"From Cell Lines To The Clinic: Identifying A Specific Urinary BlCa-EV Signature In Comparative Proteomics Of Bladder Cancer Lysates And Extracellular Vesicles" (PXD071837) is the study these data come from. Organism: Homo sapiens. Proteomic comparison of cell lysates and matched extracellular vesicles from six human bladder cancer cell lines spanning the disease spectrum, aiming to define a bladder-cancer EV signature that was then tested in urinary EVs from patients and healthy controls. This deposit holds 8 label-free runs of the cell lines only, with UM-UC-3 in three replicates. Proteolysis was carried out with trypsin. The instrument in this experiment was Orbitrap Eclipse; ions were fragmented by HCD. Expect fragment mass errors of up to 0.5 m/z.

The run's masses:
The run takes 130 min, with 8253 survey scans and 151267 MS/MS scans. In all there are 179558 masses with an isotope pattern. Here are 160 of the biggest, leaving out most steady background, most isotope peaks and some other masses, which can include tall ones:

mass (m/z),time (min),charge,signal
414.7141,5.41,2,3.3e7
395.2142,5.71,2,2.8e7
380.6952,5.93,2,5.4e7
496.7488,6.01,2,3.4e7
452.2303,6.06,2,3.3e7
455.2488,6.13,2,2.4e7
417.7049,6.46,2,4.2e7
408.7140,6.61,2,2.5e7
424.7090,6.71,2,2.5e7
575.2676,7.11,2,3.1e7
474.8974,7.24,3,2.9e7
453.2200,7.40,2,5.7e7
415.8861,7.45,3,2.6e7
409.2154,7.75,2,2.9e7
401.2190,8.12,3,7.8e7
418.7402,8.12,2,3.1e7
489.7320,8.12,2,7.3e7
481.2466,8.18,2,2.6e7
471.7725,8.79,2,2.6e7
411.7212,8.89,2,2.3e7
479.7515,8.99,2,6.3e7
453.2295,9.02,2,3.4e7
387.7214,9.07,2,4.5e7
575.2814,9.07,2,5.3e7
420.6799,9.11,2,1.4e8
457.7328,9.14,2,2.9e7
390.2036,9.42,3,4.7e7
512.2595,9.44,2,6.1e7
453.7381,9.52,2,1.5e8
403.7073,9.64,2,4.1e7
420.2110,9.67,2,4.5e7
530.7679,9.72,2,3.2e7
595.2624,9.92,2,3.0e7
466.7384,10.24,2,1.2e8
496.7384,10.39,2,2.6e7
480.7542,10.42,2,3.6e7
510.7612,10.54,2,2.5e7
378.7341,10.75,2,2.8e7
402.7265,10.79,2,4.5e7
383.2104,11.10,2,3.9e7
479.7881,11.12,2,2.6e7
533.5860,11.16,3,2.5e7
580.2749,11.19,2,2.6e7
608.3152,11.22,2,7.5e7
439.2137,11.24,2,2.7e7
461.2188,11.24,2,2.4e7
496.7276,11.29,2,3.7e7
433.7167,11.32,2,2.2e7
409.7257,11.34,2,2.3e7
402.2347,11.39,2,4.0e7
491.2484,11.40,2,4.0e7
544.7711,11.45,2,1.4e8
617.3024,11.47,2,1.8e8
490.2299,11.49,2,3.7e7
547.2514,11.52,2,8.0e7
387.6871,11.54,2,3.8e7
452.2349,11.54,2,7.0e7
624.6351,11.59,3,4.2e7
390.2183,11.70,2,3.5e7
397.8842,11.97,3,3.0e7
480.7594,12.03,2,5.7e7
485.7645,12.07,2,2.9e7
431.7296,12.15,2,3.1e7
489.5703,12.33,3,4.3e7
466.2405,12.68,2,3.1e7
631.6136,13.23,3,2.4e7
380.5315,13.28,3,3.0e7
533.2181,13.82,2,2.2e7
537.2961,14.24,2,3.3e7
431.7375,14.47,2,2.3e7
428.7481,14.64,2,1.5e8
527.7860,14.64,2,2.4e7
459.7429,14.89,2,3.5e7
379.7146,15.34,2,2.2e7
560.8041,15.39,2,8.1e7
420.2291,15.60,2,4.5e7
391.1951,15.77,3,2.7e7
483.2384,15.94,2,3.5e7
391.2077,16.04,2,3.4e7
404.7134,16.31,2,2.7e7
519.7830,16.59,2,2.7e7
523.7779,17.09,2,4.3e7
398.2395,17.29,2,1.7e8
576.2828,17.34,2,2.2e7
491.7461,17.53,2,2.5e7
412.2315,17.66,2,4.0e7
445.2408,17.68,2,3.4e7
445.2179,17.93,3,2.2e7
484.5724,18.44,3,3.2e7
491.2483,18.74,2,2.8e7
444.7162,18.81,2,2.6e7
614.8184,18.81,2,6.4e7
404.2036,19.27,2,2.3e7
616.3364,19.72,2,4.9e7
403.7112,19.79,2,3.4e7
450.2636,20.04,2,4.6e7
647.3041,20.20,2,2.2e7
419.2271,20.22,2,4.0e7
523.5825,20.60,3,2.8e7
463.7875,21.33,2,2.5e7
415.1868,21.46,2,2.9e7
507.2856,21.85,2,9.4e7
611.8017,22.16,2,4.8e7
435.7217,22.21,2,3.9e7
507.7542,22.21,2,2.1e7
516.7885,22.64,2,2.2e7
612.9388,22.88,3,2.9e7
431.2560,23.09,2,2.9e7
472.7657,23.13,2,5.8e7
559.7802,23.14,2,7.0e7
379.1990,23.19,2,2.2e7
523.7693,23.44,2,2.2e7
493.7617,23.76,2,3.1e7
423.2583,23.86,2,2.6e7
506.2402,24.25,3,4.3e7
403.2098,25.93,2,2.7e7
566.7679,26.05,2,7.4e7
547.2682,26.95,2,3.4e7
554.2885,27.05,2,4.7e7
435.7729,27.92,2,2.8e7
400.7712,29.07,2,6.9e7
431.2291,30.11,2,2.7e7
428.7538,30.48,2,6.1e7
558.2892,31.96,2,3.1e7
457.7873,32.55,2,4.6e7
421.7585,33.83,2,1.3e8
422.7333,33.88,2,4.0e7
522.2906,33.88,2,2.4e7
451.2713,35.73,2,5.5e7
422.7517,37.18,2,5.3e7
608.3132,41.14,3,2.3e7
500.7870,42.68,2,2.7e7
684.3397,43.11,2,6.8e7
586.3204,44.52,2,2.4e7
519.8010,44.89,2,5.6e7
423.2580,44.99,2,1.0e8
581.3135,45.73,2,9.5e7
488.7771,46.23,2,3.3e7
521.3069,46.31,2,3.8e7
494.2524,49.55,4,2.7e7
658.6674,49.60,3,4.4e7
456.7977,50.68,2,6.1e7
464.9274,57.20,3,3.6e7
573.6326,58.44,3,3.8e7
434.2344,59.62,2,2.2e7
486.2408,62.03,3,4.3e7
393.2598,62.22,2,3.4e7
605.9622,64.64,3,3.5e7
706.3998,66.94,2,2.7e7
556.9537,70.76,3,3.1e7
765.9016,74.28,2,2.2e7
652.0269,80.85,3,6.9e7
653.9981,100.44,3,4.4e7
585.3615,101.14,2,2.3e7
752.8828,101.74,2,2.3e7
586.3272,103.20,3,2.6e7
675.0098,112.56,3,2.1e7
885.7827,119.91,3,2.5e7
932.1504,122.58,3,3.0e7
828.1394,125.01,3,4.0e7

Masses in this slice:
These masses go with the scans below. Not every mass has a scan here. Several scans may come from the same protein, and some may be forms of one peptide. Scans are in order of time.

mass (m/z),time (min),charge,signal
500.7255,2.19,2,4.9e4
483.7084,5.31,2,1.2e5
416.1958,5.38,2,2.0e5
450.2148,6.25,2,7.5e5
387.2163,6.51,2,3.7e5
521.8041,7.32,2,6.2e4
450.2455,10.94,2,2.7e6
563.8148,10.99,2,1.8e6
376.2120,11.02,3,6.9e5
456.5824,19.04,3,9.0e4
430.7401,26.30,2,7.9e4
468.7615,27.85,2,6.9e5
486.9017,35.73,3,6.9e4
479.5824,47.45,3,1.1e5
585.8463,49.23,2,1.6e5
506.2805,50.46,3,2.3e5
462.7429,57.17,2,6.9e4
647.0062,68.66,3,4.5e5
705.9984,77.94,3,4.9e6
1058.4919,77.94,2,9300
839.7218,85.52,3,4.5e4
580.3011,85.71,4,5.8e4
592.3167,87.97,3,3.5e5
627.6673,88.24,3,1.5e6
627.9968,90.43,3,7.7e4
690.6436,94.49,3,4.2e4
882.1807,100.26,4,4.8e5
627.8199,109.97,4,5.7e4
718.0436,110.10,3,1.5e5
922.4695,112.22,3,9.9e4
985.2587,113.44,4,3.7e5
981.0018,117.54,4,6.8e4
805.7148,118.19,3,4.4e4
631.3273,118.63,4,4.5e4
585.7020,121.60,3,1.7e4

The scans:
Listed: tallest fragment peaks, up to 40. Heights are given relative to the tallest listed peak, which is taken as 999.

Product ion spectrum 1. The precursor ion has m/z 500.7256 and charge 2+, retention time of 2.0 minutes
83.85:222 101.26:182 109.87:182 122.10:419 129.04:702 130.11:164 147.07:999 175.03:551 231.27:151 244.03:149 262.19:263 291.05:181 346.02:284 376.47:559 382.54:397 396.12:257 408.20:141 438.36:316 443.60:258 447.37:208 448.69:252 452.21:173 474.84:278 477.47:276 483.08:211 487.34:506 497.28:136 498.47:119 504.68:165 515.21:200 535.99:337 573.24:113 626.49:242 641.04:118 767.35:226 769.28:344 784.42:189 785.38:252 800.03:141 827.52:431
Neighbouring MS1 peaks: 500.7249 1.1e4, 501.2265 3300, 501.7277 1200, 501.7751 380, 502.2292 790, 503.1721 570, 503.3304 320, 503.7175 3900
Suggested sequence: SSGQHQNDK
Estimated confidence: very high
Protein: Basigin (BSG, P35613)
Fragment ions: y1-H2O at 129.04 | y1 or a2 at 147.07 | b2 at 175.03 | y2 at 262.19 | b5 at 497.28 | y6 at 769.28

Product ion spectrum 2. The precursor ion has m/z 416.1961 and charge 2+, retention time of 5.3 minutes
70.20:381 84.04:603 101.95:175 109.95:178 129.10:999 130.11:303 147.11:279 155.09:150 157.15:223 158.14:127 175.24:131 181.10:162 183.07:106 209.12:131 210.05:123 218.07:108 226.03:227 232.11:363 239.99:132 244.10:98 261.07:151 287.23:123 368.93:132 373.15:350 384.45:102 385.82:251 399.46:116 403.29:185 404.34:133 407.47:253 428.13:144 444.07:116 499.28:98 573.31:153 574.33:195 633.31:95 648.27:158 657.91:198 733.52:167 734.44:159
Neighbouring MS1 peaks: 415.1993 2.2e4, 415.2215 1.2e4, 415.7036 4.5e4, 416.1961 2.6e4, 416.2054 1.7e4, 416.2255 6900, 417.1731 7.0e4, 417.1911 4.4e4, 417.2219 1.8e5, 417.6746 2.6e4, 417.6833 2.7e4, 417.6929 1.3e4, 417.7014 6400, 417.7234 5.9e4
Suggested sequence: QEQSDPK
Estimated confidence: high
Protein: Protein PRRC2A (PRRC2A, P48634)
Fragment ions: imm P at 70.20 | y1-H2O at 129.10 | y1 at 147.11 | b2-H2O at 239.99 | y2 at 244.10 | p-H2O++ at 407.47 | y5 at 574.33

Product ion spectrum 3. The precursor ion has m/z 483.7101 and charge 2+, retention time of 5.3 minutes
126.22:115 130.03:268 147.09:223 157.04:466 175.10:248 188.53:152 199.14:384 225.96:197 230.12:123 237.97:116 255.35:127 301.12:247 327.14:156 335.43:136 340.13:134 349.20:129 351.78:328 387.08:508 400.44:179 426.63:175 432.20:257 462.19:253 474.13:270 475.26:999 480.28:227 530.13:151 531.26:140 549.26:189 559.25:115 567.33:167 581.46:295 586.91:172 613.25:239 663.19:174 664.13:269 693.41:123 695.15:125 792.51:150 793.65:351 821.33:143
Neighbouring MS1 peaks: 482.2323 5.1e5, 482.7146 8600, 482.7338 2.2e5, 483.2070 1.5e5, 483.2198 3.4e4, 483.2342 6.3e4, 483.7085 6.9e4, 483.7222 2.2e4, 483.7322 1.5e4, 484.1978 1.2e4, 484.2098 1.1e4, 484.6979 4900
Suggested sequence: SSENSSAER
Estimated confidence: very high
Protein: Transcription factor 7-like 2 (TCF7L2, Q9NQB0)
Fragment ions: a2 at 147.09 | b2-H2O or y1-H2O at 157.04 | y1 or b2 at 175.10 | y4 at 462.19 | y5 at 549.26 | b7 or y6 at 663.19

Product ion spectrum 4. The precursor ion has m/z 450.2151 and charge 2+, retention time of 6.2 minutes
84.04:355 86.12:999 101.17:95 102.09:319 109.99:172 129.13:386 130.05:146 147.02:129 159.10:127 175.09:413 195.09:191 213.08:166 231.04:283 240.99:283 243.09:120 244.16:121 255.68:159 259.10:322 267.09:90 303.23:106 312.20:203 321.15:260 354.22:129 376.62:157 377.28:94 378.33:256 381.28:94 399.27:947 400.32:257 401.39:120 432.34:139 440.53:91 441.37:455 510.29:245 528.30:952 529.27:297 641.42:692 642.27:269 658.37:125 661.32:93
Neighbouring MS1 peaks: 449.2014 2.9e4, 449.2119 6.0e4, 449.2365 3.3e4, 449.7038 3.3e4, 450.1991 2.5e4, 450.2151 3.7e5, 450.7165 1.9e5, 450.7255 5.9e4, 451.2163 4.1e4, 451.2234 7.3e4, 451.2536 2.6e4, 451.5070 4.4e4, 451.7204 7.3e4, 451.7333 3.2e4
Suggested sequence: EELESHR
Estimated confidence: very high
Protein: Sodium bicarbonate cotransporter 3 (SLC4A7, Q9Y6M7)
Fragment ions: imm L/I at 86.12 | a1 at 102.09 | imm H at 109.99 | y1 at 175.09 | a2 at 231.04 | b2 at 259.10 | y2 at 312.20 | y5++ at 321.15 | b3-H2O at 354.22 | y3 at 399.27 | y3 M+1 at 400.32 | p-H2O++ at 441.37 | y4-H2O at 510.29 | y4 at 528.30 | y4 M+1 at 529.27 | y5 at 641.42 | y5 M+1 at 642.27

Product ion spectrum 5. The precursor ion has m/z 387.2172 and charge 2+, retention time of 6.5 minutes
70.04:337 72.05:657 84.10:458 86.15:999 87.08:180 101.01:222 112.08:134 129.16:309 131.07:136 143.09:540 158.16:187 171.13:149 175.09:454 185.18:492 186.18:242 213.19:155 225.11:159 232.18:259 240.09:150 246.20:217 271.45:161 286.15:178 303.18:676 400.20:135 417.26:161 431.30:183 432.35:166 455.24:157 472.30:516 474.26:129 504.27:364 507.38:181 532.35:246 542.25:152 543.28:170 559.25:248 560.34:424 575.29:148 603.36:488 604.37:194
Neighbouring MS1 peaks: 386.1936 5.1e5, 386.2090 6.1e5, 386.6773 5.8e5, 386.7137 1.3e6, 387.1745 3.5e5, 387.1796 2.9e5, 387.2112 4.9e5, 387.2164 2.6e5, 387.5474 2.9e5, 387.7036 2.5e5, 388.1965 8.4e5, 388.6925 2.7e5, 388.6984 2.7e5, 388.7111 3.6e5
Suggested sequence: AVVSGNAR
Estimated confidence: very high
Protein: Nucleolar protein 11 (NOL11, Q9H8H0)
Fragment ions: imm V at 72.05 | a2 at 143.09 | y1-NH3 at 158.16 | b2 at 171.13 | y1 at 175.09 | y2 at 246.20 | y4-NH3 at 400.20 | y4 at 417.26 | y5 at 504.27 | y6 at 603.36 | y6 M+1 at 604.37

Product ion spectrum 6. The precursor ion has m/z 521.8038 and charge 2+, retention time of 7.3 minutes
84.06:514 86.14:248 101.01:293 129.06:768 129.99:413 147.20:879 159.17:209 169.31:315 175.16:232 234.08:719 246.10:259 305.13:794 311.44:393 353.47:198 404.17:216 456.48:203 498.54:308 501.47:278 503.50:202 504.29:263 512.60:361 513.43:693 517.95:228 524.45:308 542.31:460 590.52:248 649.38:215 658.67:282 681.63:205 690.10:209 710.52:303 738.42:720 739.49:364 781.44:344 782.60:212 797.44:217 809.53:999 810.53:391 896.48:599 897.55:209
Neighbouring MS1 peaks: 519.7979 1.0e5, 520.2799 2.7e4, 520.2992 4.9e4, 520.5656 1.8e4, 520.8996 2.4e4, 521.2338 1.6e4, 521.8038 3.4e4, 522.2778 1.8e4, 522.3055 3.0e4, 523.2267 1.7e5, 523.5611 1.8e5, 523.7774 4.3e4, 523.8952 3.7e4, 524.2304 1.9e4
Suggested sequence: RVQGTPVASK
Estimated confidence: very high
Protein: Dimethyladenosine transferase (DIMT1, Q9UNQ2)
Fragment ions: a1 or y1-H2O at 129.06 | y1 at 147.20 | y2 at 234.08 | y3 at 305.13 | y4 at 404.17 | y5 at 501.47 | p-H2O++ at 512.60 | b5 at 542.31 | b7 at 738.42 | b7 M+1 at 739.49 | b8 at 809.53 | b8 M+1 at 810.53 | b9 at 896.48 | b9 M+1 at 897.55

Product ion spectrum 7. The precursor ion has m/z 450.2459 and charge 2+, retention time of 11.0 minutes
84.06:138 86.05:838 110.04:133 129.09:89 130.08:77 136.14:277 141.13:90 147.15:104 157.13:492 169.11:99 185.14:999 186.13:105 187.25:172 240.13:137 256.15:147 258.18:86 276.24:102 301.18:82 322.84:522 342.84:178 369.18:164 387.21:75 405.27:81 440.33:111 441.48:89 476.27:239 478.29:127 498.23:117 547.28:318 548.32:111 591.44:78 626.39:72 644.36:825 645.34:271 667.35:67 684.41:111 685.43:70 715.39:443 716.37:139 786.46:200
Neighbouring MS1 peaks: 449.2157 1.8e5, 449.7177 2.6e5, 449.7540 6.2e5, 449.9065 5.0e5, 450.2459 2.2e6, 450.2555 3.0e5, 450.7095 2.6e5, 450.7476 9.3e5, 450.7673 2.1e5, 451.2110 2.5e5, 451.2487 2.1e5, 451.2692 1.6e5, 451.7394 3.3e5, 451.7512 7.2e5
Suggested sequence: LAAPAAEEK
Estimated confidence: very high
Protein: Large neutral amino acids transporter small subunit 1 (SLC7A5, Q01650)
Fragment ions: y1-H2O at 129.09 | y1 at 147.15 | a2 at 157.13 | b2 at 185.14 | b3 at 256.15 | y2-H2O at 258.18 | y2 at 276.24 | y6++ at 322.84 | y3-H2O at 387.21 | y3 at 405.27 | y4 at 476.27 | y5 at 547.28 | y5 M+1 at 548.32 | y6-H2O at 626.39 | y6 at 644.36 | y6 M+1 at 645.34 | y7 at 715.39 | y7 M+1 at 716.37 | y8 at 786.46

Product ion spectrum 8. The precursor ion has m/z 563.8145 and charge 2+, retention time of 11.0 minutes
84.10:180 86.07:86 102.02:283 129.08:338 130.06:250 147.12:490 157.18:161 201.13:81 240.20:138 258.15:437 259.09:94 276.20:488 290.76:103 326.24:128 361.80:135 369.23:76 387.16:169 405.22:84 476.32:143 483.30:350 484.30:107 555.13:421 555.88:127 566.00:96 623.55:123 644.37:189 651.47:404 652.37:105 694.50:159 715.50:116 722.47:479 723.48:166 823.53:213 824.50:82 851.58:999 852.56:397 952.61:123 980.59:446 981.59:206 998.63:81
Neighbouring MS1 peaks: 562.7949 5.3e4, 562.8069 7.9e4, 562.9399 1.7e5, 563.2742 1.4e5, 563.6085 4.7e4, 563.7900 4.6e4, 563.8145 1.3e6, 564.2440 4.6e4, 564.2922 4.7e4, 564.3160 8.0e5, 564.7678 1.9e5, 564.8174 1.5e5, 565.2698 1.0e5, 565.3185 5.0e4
Relative to scan 7, this peptide measures about 227.14 Da heavier. The peaks in common include scan 7's y1, y2, y3, y4, y6 and y7. Moved by the same mass: scan 7's b3 to 483.30 (b5 here).
Suggested sequence: RALAAPAAEEK
Estimated confidence: very high
Protein: Large neutral amino acids transporter small subunit 1 (SLC7A5, Q01650)
Fragment ions: imm L/I at 86.07 | a1 at 129.08 | y1 at 147.12 | y2-H2O at 258.15 | y2 at 276.20 | b6++ at 290.76 | b7++ at 326.24 | b8++ at 361.80 | y3-H2O at 387.16 | y3 at 405.22 | y4 at 476.32 | b5 at 483.30 | b5 M+1 at 484.30 | p-H2O++ at 555.13 | y6 at 644.37 | b7 at 651.47 | b7 M+1 at 652.37 | a8 at 694.50 | y7 at 715.50 | b8 at 722.47 | b8 M+1 at 723.48 | a9 at 823.53 | b9 at 851.58 | b9 M+1 at 852.56 | a10 or y10-H2O at 952.61 | b10 at 980.59 | b10 M+1 at 981.59

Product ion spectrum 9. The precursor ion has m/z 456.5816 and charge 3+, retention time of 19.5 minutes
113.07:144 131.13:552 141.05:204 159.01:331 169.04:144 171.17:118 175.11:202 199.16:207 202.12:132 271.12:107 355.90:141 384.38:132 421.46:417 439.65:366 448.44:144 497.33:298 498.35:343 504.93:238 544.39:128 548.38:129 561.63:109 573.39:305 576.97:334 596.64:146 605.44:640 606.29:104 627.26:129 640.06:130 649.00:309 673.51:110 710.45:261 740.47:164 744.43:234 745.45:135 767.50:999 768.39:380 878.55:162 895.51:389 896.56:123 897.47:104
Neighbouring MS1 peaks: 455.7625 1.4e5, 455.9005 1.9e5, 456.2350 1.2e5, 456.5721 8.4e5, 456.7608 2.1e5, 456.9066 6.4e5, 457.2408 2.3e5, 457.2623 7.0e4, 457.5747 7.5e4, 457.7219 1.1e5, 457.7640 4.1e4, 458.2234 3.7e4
Suggested sequence: ASEVGEPPAGKVAR
Estimated confidence: very high
Protein: Uncharacterized protein C6orf118 (C6orf118, Q5T5N4)
Fragment ions: a2 at 131.13 | b2-H2O at 141.05 | b2 at 159.01 | y1 at 175.11 | b8++ at 384.38 | b10++ at 448.44 | b6 at 573.39 | y12++ at 605.44 | y13-H2O++ at 640.06 | y13++ at 649.00 | b8 at 767.50 | b8 M+1 at 768.39 | b10 at 895.51 | b10 M+1 at 896.56

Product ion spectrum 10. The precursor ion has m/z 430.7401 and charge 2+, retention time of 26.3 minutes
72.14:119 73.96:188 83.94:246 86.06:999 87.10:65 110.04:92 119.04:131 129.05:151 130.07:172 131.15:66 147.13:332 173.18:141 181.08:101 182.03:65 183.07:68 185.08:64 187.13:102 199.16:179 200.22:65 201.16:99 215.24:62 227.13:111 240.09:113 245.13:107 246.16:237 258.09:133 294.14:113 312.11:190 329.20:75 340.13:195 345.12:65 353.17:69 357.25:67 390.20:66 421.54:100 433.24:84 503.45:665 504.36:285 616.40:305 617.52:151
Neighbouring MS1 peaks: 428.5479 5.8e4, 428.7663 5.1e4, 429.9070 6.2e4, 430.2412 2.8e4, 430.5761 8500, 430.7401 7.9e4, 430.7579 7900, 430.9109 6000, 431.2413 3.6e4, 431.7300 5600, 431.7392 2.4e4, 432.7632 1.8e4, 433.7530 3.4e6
Suggested sequence: EDIASVVK
Estimated confidence: very high
Protein: Dihydroorotate dehydrogenase (quinone), mitochondrial (DHODH, Q02127)
Fragment ions: imm V at 72.14 | imm L/I at 86.06 | y1-H2O at 129.05 | y1-NH3 at 130.07 | y1 at 147.13 | b2-H2O at 227.13 | b2 at 245.13 | y2 at 246.16 | b3-H2O at 340.13 | y3 at 345.12 | y7-H2O++ at 357.25 | y5 at 503.45 | y5 M+1 at 504.36 | y6 at 616.40 | y6 M+1 at 617.52

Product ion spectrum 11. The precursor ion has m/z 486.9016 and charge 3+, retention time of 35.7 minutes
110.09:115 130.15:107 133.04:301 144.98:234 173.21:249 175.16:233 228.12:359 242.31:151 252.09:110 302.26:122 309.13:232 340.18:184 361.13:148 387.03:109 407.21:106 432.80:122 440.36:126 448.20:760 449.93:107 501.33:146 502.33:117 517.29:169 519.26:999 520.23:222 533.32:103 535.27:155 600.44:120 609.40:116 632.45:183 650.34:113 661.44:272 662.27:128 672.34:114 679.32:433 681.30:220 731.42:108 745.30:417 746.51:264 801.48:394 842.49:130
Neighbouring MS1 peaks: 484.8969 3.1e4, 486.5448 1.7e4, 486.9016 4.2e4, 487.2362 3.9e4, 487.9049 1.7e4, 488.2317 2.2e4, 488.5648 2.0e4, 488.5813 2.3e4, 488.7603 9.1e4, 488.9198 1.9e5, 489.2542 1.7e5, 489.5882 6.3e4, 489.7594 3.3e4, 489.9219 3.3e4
Suggested sequence: GNHIISGTC[Carbamidomethyl]ASWR
Estimated confidence: very high
Protein: Thioredoxin-interacting protein (TXNIP, Q9H3M7)
Fragment ions: imm H at 110.09 | y1 at 175.16 | b3 at 309.13 | b7++ or y5++ at 340.18 | y2 at 361.13 | y3 at 448.20 | b5-H2O at 517.29 | y4 at 519.26 | y4 M+1 at 520.23 | b5 at 535.27 | y5 at 679.32

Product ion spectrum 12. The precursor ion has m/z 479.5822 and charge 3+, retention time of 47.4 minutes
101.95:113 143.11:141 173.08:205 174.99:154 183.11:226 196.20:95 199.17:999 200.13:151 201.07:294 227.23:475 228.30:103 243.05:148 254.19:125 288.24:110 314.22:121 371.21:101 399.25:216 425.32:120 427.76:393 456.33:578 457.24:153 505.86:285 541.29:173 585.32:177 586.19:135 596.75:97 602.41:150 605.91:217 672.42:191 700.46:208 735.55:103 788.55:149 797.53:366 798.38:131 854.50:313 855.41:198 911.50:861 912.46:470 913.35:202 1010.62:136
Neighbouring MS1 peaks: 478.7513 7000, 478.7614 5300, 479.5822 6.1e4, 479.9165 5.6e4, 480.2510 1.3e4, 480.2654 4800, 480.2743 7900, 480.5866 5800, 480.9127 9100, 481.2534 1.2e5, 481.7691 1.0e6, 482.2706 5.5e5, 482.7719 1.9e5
Suggested sequence: LLEAVGGPDC[Carbamidomethyl]HLR
Estimated confidence: very high
Protein: Sec1 family domain-containing protein 2 (SCFD2, Q8WU76)
Fragment ions: a2 at 199.17 | b2 at 227.23 | y2 at 288.24 | y6++ at 399.25 | y3 at 425.32 | y7++ at 427.76 | y8++ at 456.33 | y9++ at 505.86 | y10++ at 541.29 | y4 at 585.32 | y11++ at 605.91 | y5 at 700.46 | y6 at 797.53 | y6 M+1 at 798.38 | y7 at 854.50 | y7 M+1 at 855.41 | y8 at 911.50 | y8 M+1 at 912.46 | y9 at 1010.62

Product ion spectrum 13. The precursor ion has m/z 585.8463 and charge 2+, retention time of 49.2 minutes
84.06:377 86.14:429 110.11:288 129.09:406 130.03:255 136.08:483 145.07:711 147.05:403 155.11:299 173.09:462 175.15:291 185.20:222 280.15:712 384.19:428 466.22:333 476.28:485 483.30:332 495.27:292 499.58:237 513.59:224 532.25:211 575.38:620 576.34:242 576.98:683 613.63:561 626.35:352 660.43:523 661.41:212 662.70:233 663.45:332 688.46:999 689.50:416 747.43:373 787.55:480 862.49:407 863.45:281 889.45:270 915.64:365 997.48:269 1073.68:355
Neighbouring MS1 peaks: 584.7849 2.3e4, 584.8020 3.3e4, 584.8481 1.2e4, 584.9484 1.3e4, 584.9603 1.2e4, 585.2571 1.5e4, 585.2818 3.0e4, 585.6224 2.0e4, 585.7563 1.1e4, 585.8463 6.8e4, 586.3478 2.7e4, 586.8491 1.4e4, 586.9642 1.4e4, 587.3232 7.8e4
Suggested sequence: PGTQVIVLSTR
Estimated confidence: very high
Protein: Sec1 family domain-containing protein 2 (SCFD2, Q8WU76)
Fragment ions: imm L/I at 86.14 | b2 at 155.11 | y1 at 175.15 | b4 at 384.19 | b5-NH3 at 466.22 | y4 at 476.28 | b5 at 483.30 | y5 at 575.38 | y5 M+1 at 576.34 | p-H2O++ at 576.98 | y6 at 688.46 | y6 M+1 at 689.50 | y7 at 787.55 | y8 at 915.64 | y10 at 1073.68

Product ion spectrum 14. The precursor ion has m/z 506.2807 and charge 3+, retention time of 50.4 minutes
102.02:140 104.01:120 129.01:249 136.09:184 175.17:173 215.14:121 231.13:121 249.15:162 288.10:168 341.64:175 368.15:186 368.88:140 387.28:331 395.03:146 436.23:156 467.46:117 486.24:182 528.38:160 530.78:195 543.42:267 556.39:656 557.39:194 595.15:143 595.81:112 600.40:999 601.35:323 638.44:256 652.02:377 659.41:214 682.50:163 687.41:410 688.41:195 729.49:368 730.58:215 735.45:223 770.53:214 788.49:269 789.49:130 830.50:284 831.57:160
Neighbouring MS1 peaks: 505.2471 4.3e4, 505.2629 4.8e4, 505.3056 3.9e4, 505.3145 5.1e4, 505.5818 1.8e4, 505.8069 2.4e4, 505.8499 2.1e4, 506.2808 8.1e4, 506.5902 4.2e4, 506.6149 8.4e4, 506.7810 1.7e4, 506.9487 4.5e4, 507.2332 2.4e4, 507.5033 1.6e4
Suggested sequence: RLQSAMTEGGVVLR
Estimated confidence: very high
Protein: Large ribosomal subunit protein uL18m (MRPL18, Q9H0U6)
Fragment ions: imm M at 104.01 | y1 at 175.17 | y2 at 288.10 | y3 at 387.28 | b7++ at 395.03 | y4 at 486.24 | a5 at 528.38 | y5 at 543.42 | b5 at 556.39 | b5 M+1 at 557.39 | y6 at 600.40 | y6 M+1 at 601.35 | a6 at 659.41 | b6 at 687.41 | b6 M+1 at 688.41 | y7 at 729.49 | y7 M+1 at 730.58 | b7 at 788.49 | b7 M+1 at 789.49 | y8 at 830.50 | y8 M+1 at 831.57

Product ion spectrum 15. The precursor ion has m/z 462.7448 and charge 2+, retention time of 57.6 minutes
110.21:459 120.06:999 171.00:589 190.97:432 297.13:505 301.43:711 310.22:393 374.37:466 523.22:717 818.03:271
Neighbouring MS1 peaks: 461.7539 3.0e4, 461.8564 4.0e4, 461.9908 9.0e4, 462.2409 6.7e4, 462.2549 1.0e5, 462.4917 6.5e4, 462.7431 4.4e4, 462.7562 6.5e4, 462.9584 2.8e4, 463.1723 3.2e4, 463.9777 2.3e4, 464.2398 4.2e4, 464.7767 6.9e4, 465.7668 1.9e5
Suggested sequence: SNVTKTM[Oxidation]K
Estimated confidence: high
Protein: PRELI domain-containing protein 1, mitochondrial (PRELID1, Q9Y255)
Fragment ions: b3 at 301.43 | y4 at 523.22

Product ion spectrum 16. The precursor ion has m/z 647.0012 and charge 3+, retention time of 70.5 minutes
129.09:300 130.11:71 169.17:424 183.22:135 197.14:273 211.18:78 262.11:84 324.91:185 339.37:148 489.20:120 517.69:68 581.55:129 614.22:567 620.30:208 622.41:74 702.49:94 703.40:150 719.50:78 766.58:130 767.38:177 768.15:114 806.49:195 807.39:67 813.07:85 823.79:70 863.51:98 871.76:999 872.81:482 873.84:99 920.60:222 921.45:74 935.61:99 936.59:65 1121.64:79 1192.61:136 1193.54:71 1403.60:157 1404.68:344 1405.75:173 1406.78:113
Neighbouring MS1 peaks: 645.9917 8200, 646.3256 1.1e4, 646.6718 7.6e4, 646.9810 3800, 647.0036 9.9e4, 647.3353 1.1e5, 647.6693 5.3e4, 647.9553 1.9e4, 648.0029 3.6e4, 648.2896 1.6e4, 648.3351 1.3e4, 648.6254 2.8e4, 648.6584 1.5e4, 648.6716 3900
Suggested sequence: VPPIKPN[Deamidated]AGEESVMNLDK
Estimated confidence: high
Protein: Succinate dehydrogenase [ubiquinone] flavoprotein subunit, mitochondrial (SDHA, P31040)
Fragment ions: y1-H2O at 129.09 | a2 at 169.17 | b2 at 197.14 | y2 at 262.11 | y4 at 489.20 | y17+++ at 614.22 | y5 at 620.30 | y6-NH3 at 702.49 | y7 at 806.49 | y7 M+1 at 807.39 | y15++ at 823.79 | y16++ at 871.76 | y17++ at 920.60 | y8 at 935.61 | y8 M+1 at 936.59 | y10 at 1121.64 | y11 at 1192.61 | y11 M+1 at 1193.54 | y13 at 1404.68 | y13 M+1 at 1405.75

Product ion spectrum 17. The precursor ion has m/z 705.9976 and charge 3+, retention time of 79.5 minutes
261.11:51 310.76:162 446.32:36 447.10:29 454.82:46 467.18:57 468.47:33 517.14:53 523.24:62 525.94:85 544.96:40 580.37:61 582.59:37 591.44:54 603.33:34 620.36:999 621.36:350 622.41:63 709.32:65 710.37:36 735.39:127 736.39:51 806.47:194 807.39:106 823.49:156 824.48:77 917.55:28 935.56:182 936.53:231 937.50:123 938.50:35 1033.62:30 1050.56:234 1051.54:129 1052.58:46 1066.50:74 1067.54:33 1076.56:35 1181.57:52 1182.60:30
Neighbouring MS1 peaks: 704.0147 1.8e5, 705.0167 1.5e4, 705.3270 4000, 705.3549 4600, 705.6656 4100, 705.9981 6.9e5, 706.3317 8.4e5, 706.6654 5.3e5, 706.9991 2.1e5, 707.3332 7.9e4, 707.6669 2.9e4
Suggested sequence: SELHIENLNMEADPGQYR
Estimated confidence: very high
Protein: Basigin (BSG, P35613)
Fragment ions: y5++ at 310.76 | b4 at 467.18 | y4 at 523.24 | b9++ at 525.94 | b5 at 580.37 | y5-NH3 at 603.33 | y5 at 620.36 | y5 M+1 at 621.36 | b6 at 709.32 | b6 M+1 at 710.37 | y6 at 735.39 | y6 M+1 at 736.39 | y7 at 806.47 | y7 M+1 at 807.39 | b7 at 823.49 | b7 M+1 at 824.48 | y8-H2O at 917.55 | y8 at 935.56 | b8 at 936.53 | b8 M+1 at 937.50 | b9-NH3 at 1033.62 | b9 at 1050.56 | b9 M+1 at 1051.54 | y9 at 1066.50 | y9 M+1 at 1067.54 | b10 at 1181.57 | b10 M+1 at 1182.60

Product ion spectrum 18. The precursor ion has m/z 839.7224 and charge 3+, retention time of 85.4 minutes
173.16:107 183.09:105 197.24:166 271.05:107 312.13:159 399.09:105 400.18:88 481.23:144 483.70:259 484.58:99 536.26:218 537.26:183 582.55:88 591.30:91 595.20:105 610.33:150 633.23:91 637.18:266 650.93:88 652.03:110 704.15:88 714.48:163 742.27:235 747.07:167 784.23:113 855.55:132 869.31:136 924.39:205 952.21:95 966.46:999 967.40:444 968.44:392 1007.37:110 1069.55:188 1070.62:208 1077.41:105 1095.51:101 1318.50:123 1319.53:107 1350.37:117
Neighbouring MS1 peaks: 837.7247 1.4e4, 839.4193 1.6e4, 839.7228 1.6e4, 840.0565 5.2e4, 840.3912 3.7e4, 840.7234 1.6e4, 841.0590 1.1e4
Suggested sequence: SLSPVDPVEPISNSEPSMNSDMGK
Estimated confidence: high
Protein: Vezatin (VEZT, Q9HBM0)
Fragment ions: a2 at 173.16 | b2-H2O at 183.09 | y9++ at 483.70 | y6-H2O at 633.23 | y8 at 869.31 | b9 at 924.39 | y9 at 966.46 | y9 M+1 at 967.40 | y10-H2O at 1077.41 | y10 at 1095.51

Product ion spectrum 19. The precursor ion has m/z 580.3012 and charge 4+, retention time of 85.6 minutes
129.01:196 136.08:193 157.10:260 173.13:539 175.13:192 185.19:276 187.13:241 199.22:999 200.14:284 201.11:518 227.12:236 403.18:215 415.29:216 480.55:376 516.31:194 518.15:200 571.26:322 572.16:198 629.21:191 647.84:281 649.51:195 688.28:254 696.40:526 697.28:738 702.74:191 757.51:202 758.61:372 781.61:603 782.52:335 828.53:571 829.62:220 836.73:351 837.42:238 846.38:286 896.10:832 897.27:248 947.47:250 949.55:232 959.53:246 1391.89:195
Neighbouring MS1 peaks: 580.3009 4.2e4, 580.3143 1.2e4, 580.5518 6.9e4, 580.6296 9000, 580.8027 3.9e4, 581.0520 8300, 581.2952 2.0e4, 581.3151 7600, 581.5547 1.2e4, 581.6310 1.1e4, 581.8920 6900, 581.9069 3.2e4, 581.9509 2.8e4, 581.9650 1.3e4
Suggested sequence: ILSDVTQGLPHAHSAC[Carbamidomethyl]LEELK
Estimated confidence: high
Protein: Vezatin (VEZT, Q9HBM0)
Fragment ions: y1-H2O at 129.01 | a2 at 199.22 | b2 at 227.12 | y4 at 518.15 | b6 at 629.21 | y11++ at 647.84 | y12++ at 696.40 | b7 at 757.51 | y14++ at 781.61 | y16++ at 896.10 | y8 at 949.55 | y12 at 1391.89

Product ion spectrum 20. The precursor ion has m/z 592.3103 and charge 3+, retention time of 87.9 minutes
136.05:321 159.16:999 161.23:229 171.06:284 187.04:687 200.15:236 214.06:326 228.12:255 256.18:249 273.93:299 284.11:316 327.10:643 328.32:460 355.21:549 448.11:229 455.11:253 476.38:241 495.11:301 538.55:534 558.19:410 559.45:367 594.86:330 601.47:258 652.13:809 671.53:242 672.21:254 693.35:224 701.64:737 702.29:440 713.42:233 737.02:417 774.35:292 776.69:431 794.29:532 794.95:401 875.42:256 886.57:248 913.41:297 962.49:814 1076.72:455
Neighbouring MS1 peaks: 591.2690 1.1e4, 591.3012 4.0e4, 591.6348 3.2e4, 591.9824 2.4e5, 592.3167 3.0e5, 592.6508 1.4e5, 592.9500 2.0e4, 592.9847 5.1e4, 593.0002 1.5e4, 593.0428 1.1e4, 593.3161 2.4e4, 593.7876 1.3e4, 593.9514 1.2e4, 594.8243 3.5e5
Suggested sequence: RAGAVQNTNDSSALSKR
Estimated confidence: low
Protein: tRNA wybutosine-synthesizing protein 4 (LCMT2, O60294), if the peptide is right
Fragment ions: a2 at 200.15 | b2 at 228.12 | b9-H2O++ or b9-NH3++ at 448.11 | b5 at 455.11 | b11++ at 558.19 | b12++ at 601.47 | b14++ at 693.35 | b15++ at 737.02 | y15++ at 774.35

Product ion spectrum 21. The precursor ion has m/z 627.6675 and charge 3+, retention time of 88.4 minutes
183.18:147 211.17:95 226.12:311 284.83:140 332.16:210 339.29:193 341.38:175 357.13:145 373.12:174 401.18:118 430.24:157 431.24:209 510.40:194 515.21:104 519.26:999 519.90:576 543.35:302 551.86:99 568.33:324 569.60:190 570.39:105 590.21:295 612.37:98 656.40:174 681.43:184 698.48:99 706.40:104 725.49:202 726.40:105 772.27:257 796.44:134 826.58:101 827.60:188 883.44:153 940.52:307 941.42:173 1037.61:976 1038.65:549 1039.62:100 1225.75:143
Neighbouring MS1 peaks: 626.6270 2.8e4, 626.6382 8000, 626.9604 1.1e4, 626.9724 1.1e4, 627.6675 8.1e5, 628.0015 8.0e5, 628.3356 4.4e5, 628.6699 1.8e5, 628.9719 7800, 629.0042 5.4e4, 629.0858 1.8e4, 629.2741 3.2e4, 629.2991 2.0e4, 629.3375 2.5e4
Suggested sequence: LPQFGISTPGSDLHVNAK
Estimated confidence: very high
Protein: Neuroblast differentiation-associated protein AHNAK (AHNAK, Q09666)
Fragment ions: a2 at 183.18 | b2 at 211.17 | y5++ at 284.83 | y3 at 332.16 | b3 at 339.29 | y6++ at 341.38 | y4 at 431.24 | y10-H2O++ at 510.40 | y10++ at 519.26 | b5 or b11++ at 543.35 | y5 at 568.33 | y17+++ at 590.21 | b6 at 656.40 | y6 at 681.43 | y14++ at 698.48 | b7-H2O at 725.49 | y15++ at 772.27 | y7 at 796.44 | y8 at 883.44 | y9 at 940.52 | y9 M+1 at 941.42 | y10 at 1037.61 | y10 M+1 at 1038.65 | y12 at 1225.75

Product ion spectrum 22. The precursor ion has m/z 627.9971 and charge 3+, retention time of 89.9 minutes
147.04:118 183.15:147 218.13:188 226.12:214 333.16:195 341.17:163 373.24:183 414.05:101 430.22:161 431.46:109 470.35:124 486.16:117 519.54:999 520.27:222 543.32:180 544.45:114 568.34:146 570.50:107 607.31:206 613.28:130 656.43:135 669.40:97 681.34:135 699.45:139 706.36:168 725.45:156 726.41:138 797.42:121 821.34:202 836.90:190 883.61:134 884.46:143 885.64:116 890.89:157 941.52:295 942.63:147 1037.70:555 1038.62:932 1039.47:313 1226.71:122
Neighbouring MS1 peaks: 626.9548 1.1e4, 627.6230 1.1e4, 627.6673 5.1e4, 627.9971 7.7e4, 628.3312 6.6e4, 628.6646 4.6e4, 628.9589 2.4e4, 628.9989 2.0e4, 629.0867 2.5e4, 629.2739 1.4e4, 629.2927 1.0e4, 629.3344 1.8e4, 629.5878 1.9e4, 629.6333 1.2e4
Suggested sequence: LPQFGISTPGSDLHVN[Deamidated]AK
Estimated confidence: very low
Alternative assignments: LPQFGISTPGSDLHVNAK selected as M+1 [very low]
Protein: Neuroblast differentiation-associated protein AHNAK (AHNAK, Q09666), if the peptide is right
Fragment ions for the leading candidate: y1 at 147.04 | a2 at 183.15 | y2 at 218.13 | y3 at 333.16 | b4 at 486.16 | y10++ at 519.54 | b5 at 543.32 | y11++ at 570.50 | b6 at 656.43 | b7-H2O at 725.45 | y7 at 797.42 | y16++ at 836.90 | y8 at 884.46 | y9 or b9 at 941.52 | y10 at 1038.62 | y10 M+1 at 1039.47 | y12 at 1226.71

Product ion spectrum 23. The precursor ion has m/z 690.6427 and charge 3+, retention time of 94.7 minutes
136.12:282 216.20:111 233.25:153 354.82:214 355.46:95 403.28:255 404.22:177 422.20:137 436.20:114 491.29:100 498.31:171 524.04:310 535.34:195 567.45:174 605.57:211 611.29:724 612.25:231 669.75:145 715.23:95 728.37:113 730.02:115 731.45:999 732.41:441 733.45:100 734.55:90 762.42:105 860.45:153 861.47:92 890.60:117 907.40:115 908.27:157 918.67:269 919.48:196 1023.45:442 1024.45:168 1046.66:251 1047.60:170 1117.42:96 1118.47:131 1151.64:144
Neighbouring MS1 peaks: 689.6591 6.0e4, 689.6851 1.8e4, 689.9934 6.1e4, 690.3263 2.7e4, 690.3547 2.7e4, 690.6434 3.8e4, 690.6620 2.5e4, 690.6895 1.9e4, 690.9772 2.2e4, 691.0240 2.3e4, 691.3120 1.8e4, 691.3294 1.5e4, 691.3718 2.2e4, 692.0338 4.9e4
Suggested sequence: no reliable match

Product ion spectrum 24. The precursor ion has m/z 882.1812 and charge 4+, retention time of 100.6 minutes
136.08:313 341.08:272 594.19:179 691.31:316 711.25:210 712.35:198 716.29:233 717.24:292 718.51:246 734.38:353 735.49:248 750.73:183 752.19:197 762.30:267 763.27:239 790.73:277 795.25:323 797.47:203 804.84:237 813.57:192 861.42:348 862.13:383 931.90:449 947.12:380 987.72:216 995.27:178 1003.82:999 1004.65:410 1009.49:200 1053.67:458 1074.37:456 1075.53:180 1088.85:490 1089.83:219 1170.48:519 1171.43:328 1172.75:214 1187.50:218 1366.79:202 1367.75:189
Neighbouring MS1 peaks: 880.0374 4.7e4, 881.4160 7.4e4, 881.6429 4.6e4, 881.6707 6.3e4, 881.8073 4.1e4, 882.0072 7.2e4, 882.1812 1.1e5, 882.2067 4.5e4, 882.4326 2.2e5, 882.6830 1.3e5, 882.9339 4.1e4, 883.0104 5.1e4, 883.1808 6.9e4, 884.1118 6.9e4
Suggested sequence: SN[Deamidated]GTNTSAPQDIYAVNGIAFHPVHGTLATVGSDGR
Estimated confidence: moderate
Alternative assignments: SNGTN[Deamidated]TSAPQDIYAVNGIAFHPVHGTLATVGSDGR [very low]
Protein: mRNA export factor RAE1 (RAE1, P78406)
Fragment ions for the leading candidate: imm Y at 136.08 | b12++ at 594.19 | y7 at 691.31 | b14++ at 711.25 | b8-H2O at 716.29 | b8-NH3 at 717.24 | b8 at 734.38 | y8 at 762.30 | y17++ at 861.42 | y20++ at 1003.82 | b11 at 1074.37 | b11 M+1 at 1075.53 | y22++ at 1088.85 | y12 at 1170.48 | y12 M+1 at 1171.43 | b12 at 1187.50 | y14 at 1366.79 | y14 M+1 at 1367.75

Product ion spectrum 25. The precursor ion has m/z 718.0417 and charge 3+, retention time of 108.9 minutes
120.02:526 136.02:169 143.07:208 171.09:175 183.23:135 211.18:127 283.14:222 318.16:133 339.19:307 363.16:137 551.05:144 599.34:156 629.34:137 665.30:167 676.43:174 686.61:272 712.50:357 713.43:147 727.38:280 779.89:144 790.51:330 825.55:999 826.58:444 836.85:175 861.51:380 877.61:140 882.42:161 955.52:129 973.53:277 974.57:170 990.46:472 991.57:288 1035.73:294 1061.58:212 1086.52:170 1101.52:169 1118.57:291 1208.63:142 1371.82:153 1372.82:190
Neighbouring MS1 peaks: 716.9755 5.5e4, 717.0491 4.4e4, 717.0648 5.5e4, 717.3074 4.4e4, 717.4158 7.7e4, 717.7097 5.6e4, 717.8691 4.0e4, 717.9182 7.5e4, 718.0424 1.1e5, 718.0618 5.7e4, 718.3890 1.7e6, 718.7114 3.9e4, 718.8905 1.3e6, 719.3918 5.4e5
Suggested sequence: AVFYNSVN[Deamidated]GIIFVHDLTNK
Estimated confidence: high
Protein: Rab-like protein 3 (RABL3, Q5HYI8)
Fragment ions: imm F at 120.02 | imm Y at 136.02 | a2 at 143.07 | b2 at 171.09 | b3 at 318.16 | y9+++ at 363.16 | y11++ at 629.34 | b6-NH3 at 665.30 | y12++ at 686.61 | y6 at 727.38 | y14++ at 779.89 | y15++ at 836.85 | y8-H2O at 955.52 | y8 at 973.53 | y8 M+1 at 974.57 | y9 at 1086.52 | y12 at 1371.82

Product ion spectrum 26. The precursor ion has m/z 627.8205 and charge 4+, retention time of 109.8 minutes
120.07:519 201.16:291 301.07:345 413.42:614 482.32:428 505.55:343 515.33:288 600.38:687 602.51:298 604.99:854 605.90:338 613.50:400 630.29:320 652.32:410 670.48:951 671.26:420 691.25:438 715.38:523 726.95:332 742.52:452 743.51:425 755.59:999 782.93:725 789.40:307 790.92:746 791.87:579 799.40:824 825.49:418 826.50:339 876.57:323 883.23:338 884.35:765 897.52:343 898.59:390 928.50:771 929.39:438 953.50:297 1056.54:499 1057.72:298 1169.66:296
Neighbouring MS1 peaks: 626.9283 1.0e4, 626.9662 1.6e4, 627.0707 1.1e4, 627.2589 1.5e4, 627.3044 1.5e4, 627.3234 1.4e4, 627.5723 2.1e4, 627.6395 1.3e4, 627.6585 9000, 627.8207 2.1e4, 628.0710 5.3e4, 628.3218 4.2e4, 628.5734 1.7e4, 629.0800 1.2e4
Suggested sequence: [Gln->pyro-Glu]-QRVDFLGEAGIMGQFSHHNIIR
Estimated confidence: very high
Protein: Ephrin type-A receptor 2 (EPHA2, P29317)
Fragment ions: imm F at 120.07 | y3++ at 201.16 | b4 at 482.32 | y4 at 515.33 | y10++ at 604.99 | y5 at 652.32 | y11++ at 670.48 | y12++ at 726.95 | b6 at 742.52 | y13++ at 755.59 | y6 at 789.40 | y14++ at 790.92 | b7 at 799.40 | y7 at 876.57 | y16++ at 884.35 | b8 at 928.50 | b8 M+1 at 929.39 | b10 at 1056.54 | b10 M+1 at 1057.72 | b11 at 1169.66

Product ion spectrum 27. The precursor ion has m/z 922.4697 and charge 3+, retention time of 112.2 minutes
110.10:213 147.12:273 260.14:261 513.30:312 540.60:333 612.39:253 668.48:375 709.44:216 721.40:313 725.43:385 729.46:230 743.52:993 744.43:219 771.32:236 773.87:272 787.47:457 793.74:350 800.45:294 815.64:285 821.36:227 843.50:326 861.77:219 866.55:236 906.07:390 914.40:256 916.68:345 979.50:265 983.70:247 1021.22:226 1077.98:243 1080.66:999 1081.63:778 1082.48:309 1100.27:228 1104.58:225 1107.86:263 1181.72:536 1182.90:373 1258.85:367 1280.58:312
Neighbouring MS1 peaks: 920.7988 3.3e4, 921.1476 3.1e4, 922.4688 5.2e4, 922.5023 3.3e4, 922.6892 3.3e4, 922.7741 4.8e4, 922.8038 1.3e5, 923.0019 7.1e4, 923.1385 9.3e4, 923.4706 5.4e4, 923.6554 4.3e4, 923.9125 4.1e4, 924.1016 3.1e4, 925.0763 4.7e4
Suggested sequence: PGETQVISYEMLHVTPPMSPPDVLK
Estimated confidence: very high
Protein: Sulfide:quinone oxidoreductase, mitochondrial (SQOR, Q9Y6N5)
Fragment ions: imm H at 110.10 | y1 at 147.12 | y2 at 260.14 | b5 at 513.30 | b6 at 612.39 | y6 at 668.48 | y13++ at 709.44 | b7 at 725.43 | b13++ at 743.52 | b15++ at 843.50 | p-H2O+++ at 916.68 | y9 at 983.70 | y18++ at 1021.22 | y19++ at 1077.98 | y10 at 1080.66 | y10 M+1 at 1081.63 | b10 at 1104.58 | y11 at 1181.72 | y11 M+1 at 1182.90

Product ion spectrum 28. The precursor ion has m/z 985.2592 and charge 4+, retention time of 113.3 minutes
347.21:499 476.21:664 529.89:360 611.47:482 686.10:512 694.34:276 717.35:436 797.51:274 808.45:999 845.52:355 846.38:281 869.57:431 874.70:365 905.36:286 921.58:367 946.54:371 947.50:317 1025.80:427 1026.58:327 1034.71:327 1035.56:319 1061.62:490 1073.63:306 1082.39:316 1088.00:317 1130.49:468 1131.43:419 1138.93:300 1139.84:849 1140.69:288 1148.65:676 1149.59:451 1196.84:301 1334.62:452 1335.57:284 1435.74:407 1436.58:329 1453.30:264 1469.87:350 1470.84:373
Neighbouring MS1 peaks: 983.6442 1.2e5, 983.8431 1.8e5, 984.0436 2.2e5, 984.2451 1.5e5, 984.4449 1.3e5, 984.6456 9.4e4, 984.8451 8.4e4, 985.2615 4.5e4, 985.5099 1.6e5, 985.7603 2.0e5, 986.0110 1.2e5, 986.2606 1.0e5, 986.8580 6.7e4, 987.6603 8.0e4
Suggested sequence: QVHLVSPLTTYMVPKPEEINLLTGESDTQQIEAEK
Estimated confidence: very high
Protein: Lipid scramblase CLPTM1L (CLPTM1L, Q96KA5)
Fragment ions: y3 at 347.21 | y4 at 476.21 | b12++ at 686.10 | y6 at 717.35 | b21+++ at 797.51 | y7 at 845.52 | b8 at 874.70 | y8 at 946.54 | b18++ at 1025.80 | y9 at 1061.62 | b19++ at 1082.39 | y10 at 1148.65 | y10 M+1 at 1149.59 | y12 at 1334.62 | y12 M+1 at 1335.57 | y13 at 1435.74 | y13 M+1 at 1436.58 | b13 at 1469.87 | b13 M+1 at 1470.84

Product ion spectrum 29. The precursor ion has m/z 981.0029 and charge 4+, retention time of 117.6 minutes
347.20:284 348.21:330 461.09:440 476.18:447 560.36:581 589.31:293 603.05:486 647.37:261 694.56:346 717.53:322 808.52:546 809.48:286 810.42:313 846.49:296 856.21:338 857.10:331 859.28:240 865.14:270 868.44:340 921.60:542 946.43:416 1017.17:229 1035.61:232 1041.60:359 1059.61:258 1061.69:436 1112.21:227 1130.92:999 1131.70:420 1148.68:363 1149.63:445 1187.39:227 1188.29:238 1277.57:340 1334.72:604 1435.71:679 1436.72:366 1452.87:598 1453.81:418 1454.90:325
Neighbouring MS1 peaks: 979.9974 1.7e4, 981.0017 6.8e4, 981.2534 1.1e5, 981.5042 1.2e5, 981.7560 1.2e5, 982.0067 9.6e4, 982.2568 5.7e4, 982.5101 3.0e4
Relative to scan 28, this peptide measures about 17.03 Da lighter. Recurring here: that scan's y3, y4, y6, y8, y9, y10, y12 and y13. Shifted by that mass, divided by the ion's charge: that scan's b13 to 1452.87, b18++ to 1017.17.
Suggested sequence: [Gln->pyro-Glu]-QVHLVSPLTTYMVPKPEEINLLTGESDTQQIEAEK
Estimated confidence: very high
Protein: Lipid scramblase CLPTM1L (CLPTM1L, Q96KA5)
Fragment ions: y3 at 347.20 | b3 at 348.21 | y4 at 476.18 | b5 at 560.36 | y5 at 589.31 | b6 at 647.37 | y6 at 717.53 | y8 at 946.43 | b18++ at 1017.17 | b10-H2O at 1041.60 | b10 at 1059.61 | y9 at 1061.69 | b20++ at 1130.92 | y10 at 1148.68 | b31+++ at 1149.63 | b21++ at 1187.39 | y11 at 1277.57 | y12 at 1334.72 | y13 at 1435.71 | y13 M+1 at 1436.72 | b13 at 1452.87 | b13 M+1 at 1453.81

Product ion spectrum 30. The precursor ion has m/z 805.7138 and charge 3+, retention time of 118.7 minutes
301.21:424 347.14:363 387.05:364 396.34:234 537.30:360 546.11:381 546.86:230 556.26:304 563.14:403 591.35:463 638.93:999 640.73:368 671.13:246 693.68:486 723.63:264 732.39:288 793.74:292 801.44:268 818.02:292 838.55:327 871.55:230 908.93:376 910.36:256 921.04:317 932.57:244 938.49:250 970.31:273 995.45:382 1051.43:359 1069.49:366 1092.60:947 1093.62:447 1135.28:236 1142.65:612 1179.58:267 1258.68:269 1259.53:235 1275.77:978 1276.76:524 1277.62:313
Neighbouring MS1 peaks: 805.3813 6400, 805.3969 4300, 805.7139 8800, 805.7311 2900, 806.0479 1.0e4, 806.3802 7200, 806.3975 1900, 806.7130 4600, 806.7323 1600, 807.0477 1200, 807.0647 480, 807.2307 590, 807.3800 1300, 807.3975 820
Suggested sequence: C[Carbamidomethyl]GFLLWC[Carbamidomethyl]MAPSPSN[Deamidated]GAELLYK
Estimated confidence: moderate
Protein: Receptor expression-enhancing protein 5 (REEP5, Q00765), if the peptide is right
Fragment ions: b5 at 591.35 | y12++ at 638.93 | y7 at 793.74 | y9 at 995.45 | y10 at 1092.60 | y10 M+1 at 1093.62 | b20++ at 1135.28 | y11 at 1179.58 | y12-H2O at 1258.68 | y12-H2O M+1 at 1259.53

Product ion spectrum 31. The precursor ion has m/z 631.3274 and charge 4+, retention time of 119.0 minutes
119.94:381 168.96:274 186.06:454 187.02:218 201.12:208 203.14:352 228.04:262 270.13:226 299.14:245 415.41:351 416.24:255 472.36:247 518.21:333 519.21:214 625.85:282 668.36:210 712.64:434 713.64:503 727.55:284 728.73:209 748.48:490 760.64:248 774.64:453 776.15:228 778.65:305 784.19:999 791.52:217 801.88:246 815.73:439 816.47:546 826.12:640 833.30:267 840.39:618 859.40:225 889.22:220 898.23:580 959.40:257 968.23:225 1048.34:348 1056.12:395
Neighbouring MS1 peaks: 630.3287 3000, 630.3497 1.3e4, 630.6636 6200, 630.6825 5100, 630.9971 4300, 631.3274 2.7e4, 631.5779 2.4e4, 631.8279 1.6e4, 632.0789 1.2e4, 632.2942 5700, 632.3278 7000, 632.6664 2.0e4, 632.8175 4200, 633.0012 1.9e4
Suggested sequence: GQILSSAADIAATVQHTMAC[Carbamidomethyl]HLVK
Estimated confidence: high
Protein: tRNA N6-adenosine threonylcarbamoyltransferase, mitochondrial (OSGEPL1, Q9H4B0)
Fragment ions: b2-NH3 at 168.96 | b2 at 186.06 | y2-H2O at 228.04 | b3 at 299.14 | y12++ at 712.64 | b15++ at 713.64 | y6 at 727.55 | y13++ at 748.48 | y14++ at 784.19 | b17++ at 833.30 | y15++ or y7-H2O at 840.39 | y16++ at 898.23 | y8 at 959.40 | y20++ at 1056.12

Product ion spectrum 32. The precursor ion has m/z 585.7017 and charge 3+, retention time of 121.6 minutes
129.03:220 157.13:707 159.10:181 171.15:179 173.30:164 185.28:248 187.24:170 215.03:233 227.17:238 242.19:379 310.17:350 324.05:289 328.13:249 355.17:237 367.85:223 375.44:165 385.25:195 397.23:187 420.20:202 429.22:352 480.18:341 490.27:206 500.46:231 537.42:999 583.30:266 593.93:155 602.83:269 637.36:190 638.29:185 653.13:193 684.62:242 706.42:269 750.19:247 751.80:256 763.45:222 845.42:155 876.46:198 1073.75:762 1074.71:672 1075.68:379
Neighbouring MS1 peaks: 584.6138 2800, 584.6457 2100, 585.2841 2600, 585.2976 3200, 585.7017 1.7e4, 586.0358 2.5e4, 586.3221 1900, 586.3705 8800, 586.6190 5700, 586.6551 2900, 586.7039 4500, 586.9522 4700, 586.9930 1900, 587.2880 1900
Suggested sequence: LLLLLPSLRFITAER
Estimated confidence: low
Protein: Photoreceptor-specific nuclear receptor (NR2E3, Q9Y5X4), if the peptide is right
Fragment ions: y1-H2O at 157.13 | b2 at 227.17 | y10+++ at 397.23

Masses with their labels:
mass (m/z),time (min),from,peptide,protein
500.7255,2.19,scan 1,SSGQHQNDK,BSG
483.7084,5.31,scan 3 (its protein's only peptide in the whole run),SSENSSAER,TCF7L2 (rests on one peptide)
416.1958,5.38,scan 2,QEQSDPK,PRRC2A
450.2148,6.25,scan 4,EELESHR,SLC4A7
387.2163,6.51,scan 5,AVVSGNAR,NOL11
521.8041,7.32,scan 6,RVQGTPVASK,DIMT1
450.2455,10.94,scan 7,LAAPAAEEK,SLC7A5
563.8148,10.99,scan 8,RALAAPAAEEK,SLC7A5
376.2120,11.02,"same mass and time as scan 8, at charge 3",RALAAPAAEEK,SLC7A5
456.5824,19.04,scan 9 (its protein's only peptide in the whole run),ASEVGEPPAGKVAR,C6orf118 (rests on one peptide)
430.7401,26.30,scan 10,EDIASVVK,DHODH
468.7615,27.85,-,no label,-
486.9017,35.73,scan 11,GNHIISGTC[Carbamidomethyl]ASWR,TXNIP
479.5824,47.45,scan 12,LLEAVGGPDC[Carbamidomethyl]HLR,SCFD2
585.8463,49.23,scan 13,PGTQVIVLSTR,SCFD2
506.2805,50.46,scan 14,RLQSAMTEGGVVLR,MRPL18
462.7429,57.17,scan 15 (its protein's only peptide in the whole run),SNVTKTM[Oxidation]K,PRELID1 (rests on one peptide)
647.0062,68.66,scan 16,VPPIKPN[Deamidated]AGEESVMNLDK,SDHA
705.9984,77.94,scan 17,SELHIENLNMEADPGQYR,BSG
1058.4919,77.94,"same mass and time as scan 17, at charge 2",SELHIENLNMEADPGQYR,BSG
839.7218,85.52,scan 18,SLSPVDPVEPISNSEPSMNSDMGK,VEZT
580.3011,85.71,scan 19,ILSDVTQGLPHAHSAC[Carbamidomethyl]LEELK,VEZT
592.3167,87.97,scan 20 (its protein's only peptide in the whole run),RAGAVQNTNDSSALSKR (only a guess),"LCMT2, if the peptide is right (rests on one peptide)"
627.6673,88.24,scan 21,LPQFGISTPGSDLHVNAK,AHNAK
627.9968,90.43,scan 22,LPQFGISTPGSDLHVN[Deamidated]AK (only a guess),"AHNAK, if the peptide is right"
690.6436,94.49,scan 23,no label,-
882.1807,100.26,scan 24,SN[Deamidated]GTNTSAPQDIYAVNGIAFHPVHGTLATVGSDGR (site uncertain),RAE1
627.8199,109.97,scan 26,[Gln->pyro-Glu]-QRVDFLGEAGIMGQFSHHNIIR,EPHA2
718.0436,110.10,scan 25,AVFYNSVN[Deamidated]GIIFVHDLTNK,RABL3
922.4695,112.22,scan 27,PGETQVISYEMLHVTPPMSPPDVLK,SQOR
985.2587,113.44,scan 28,QVHLVSPLTTYMVPKPEEINLLTGESDTQQIEAEK,CLPTM1L
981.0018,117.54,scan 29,[Gln->pyro-Glu]-QVHLVSPLTTYMVPKPEEINLLTGESDTQQIEAEK,CLPTM1L
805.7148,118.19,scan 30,C[Carbamidomethyl]GFLLWC[Carbamidomethyl]MAPSPSN[Deamidated]GAELLYK (uncertain),"REEP5, if the peptide is right"
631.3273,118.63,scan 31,GQILSSAADIAATVQHTMAC[Carbamidomethyl]HLVK,OSGEPL1
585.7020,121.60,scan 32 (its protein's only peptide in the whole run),LLLLLPSLRFITAER (only a guess),"NR2E3, if the peptide is right (rests on one peptide)"

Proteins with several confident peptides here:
- Scans 1 and 17: 2 peptides of Basigin (BSG, P35613). These scans cover residues 283-300 and 367-375 of its 385 residues.
- Scans 7 and 8: 2 peptides of Large neutral amino acids transporter small subunit 1 (SLC7A5, Q01650). These scans cover residues 9-19 of its 507 residues.
- Scans 12 and 13: 2 peptides of Sec1 family domain-containing protein 2 (SCFD2, Q8WU76). These scans cover residues 45-57 and 651-661 of its 684 residues.
- Scans 18 and 19: 2 peptides of Vezatin (VEZT, Q9HBM0). These scans cover residues 373-393 and 615-638 of its 779 residues.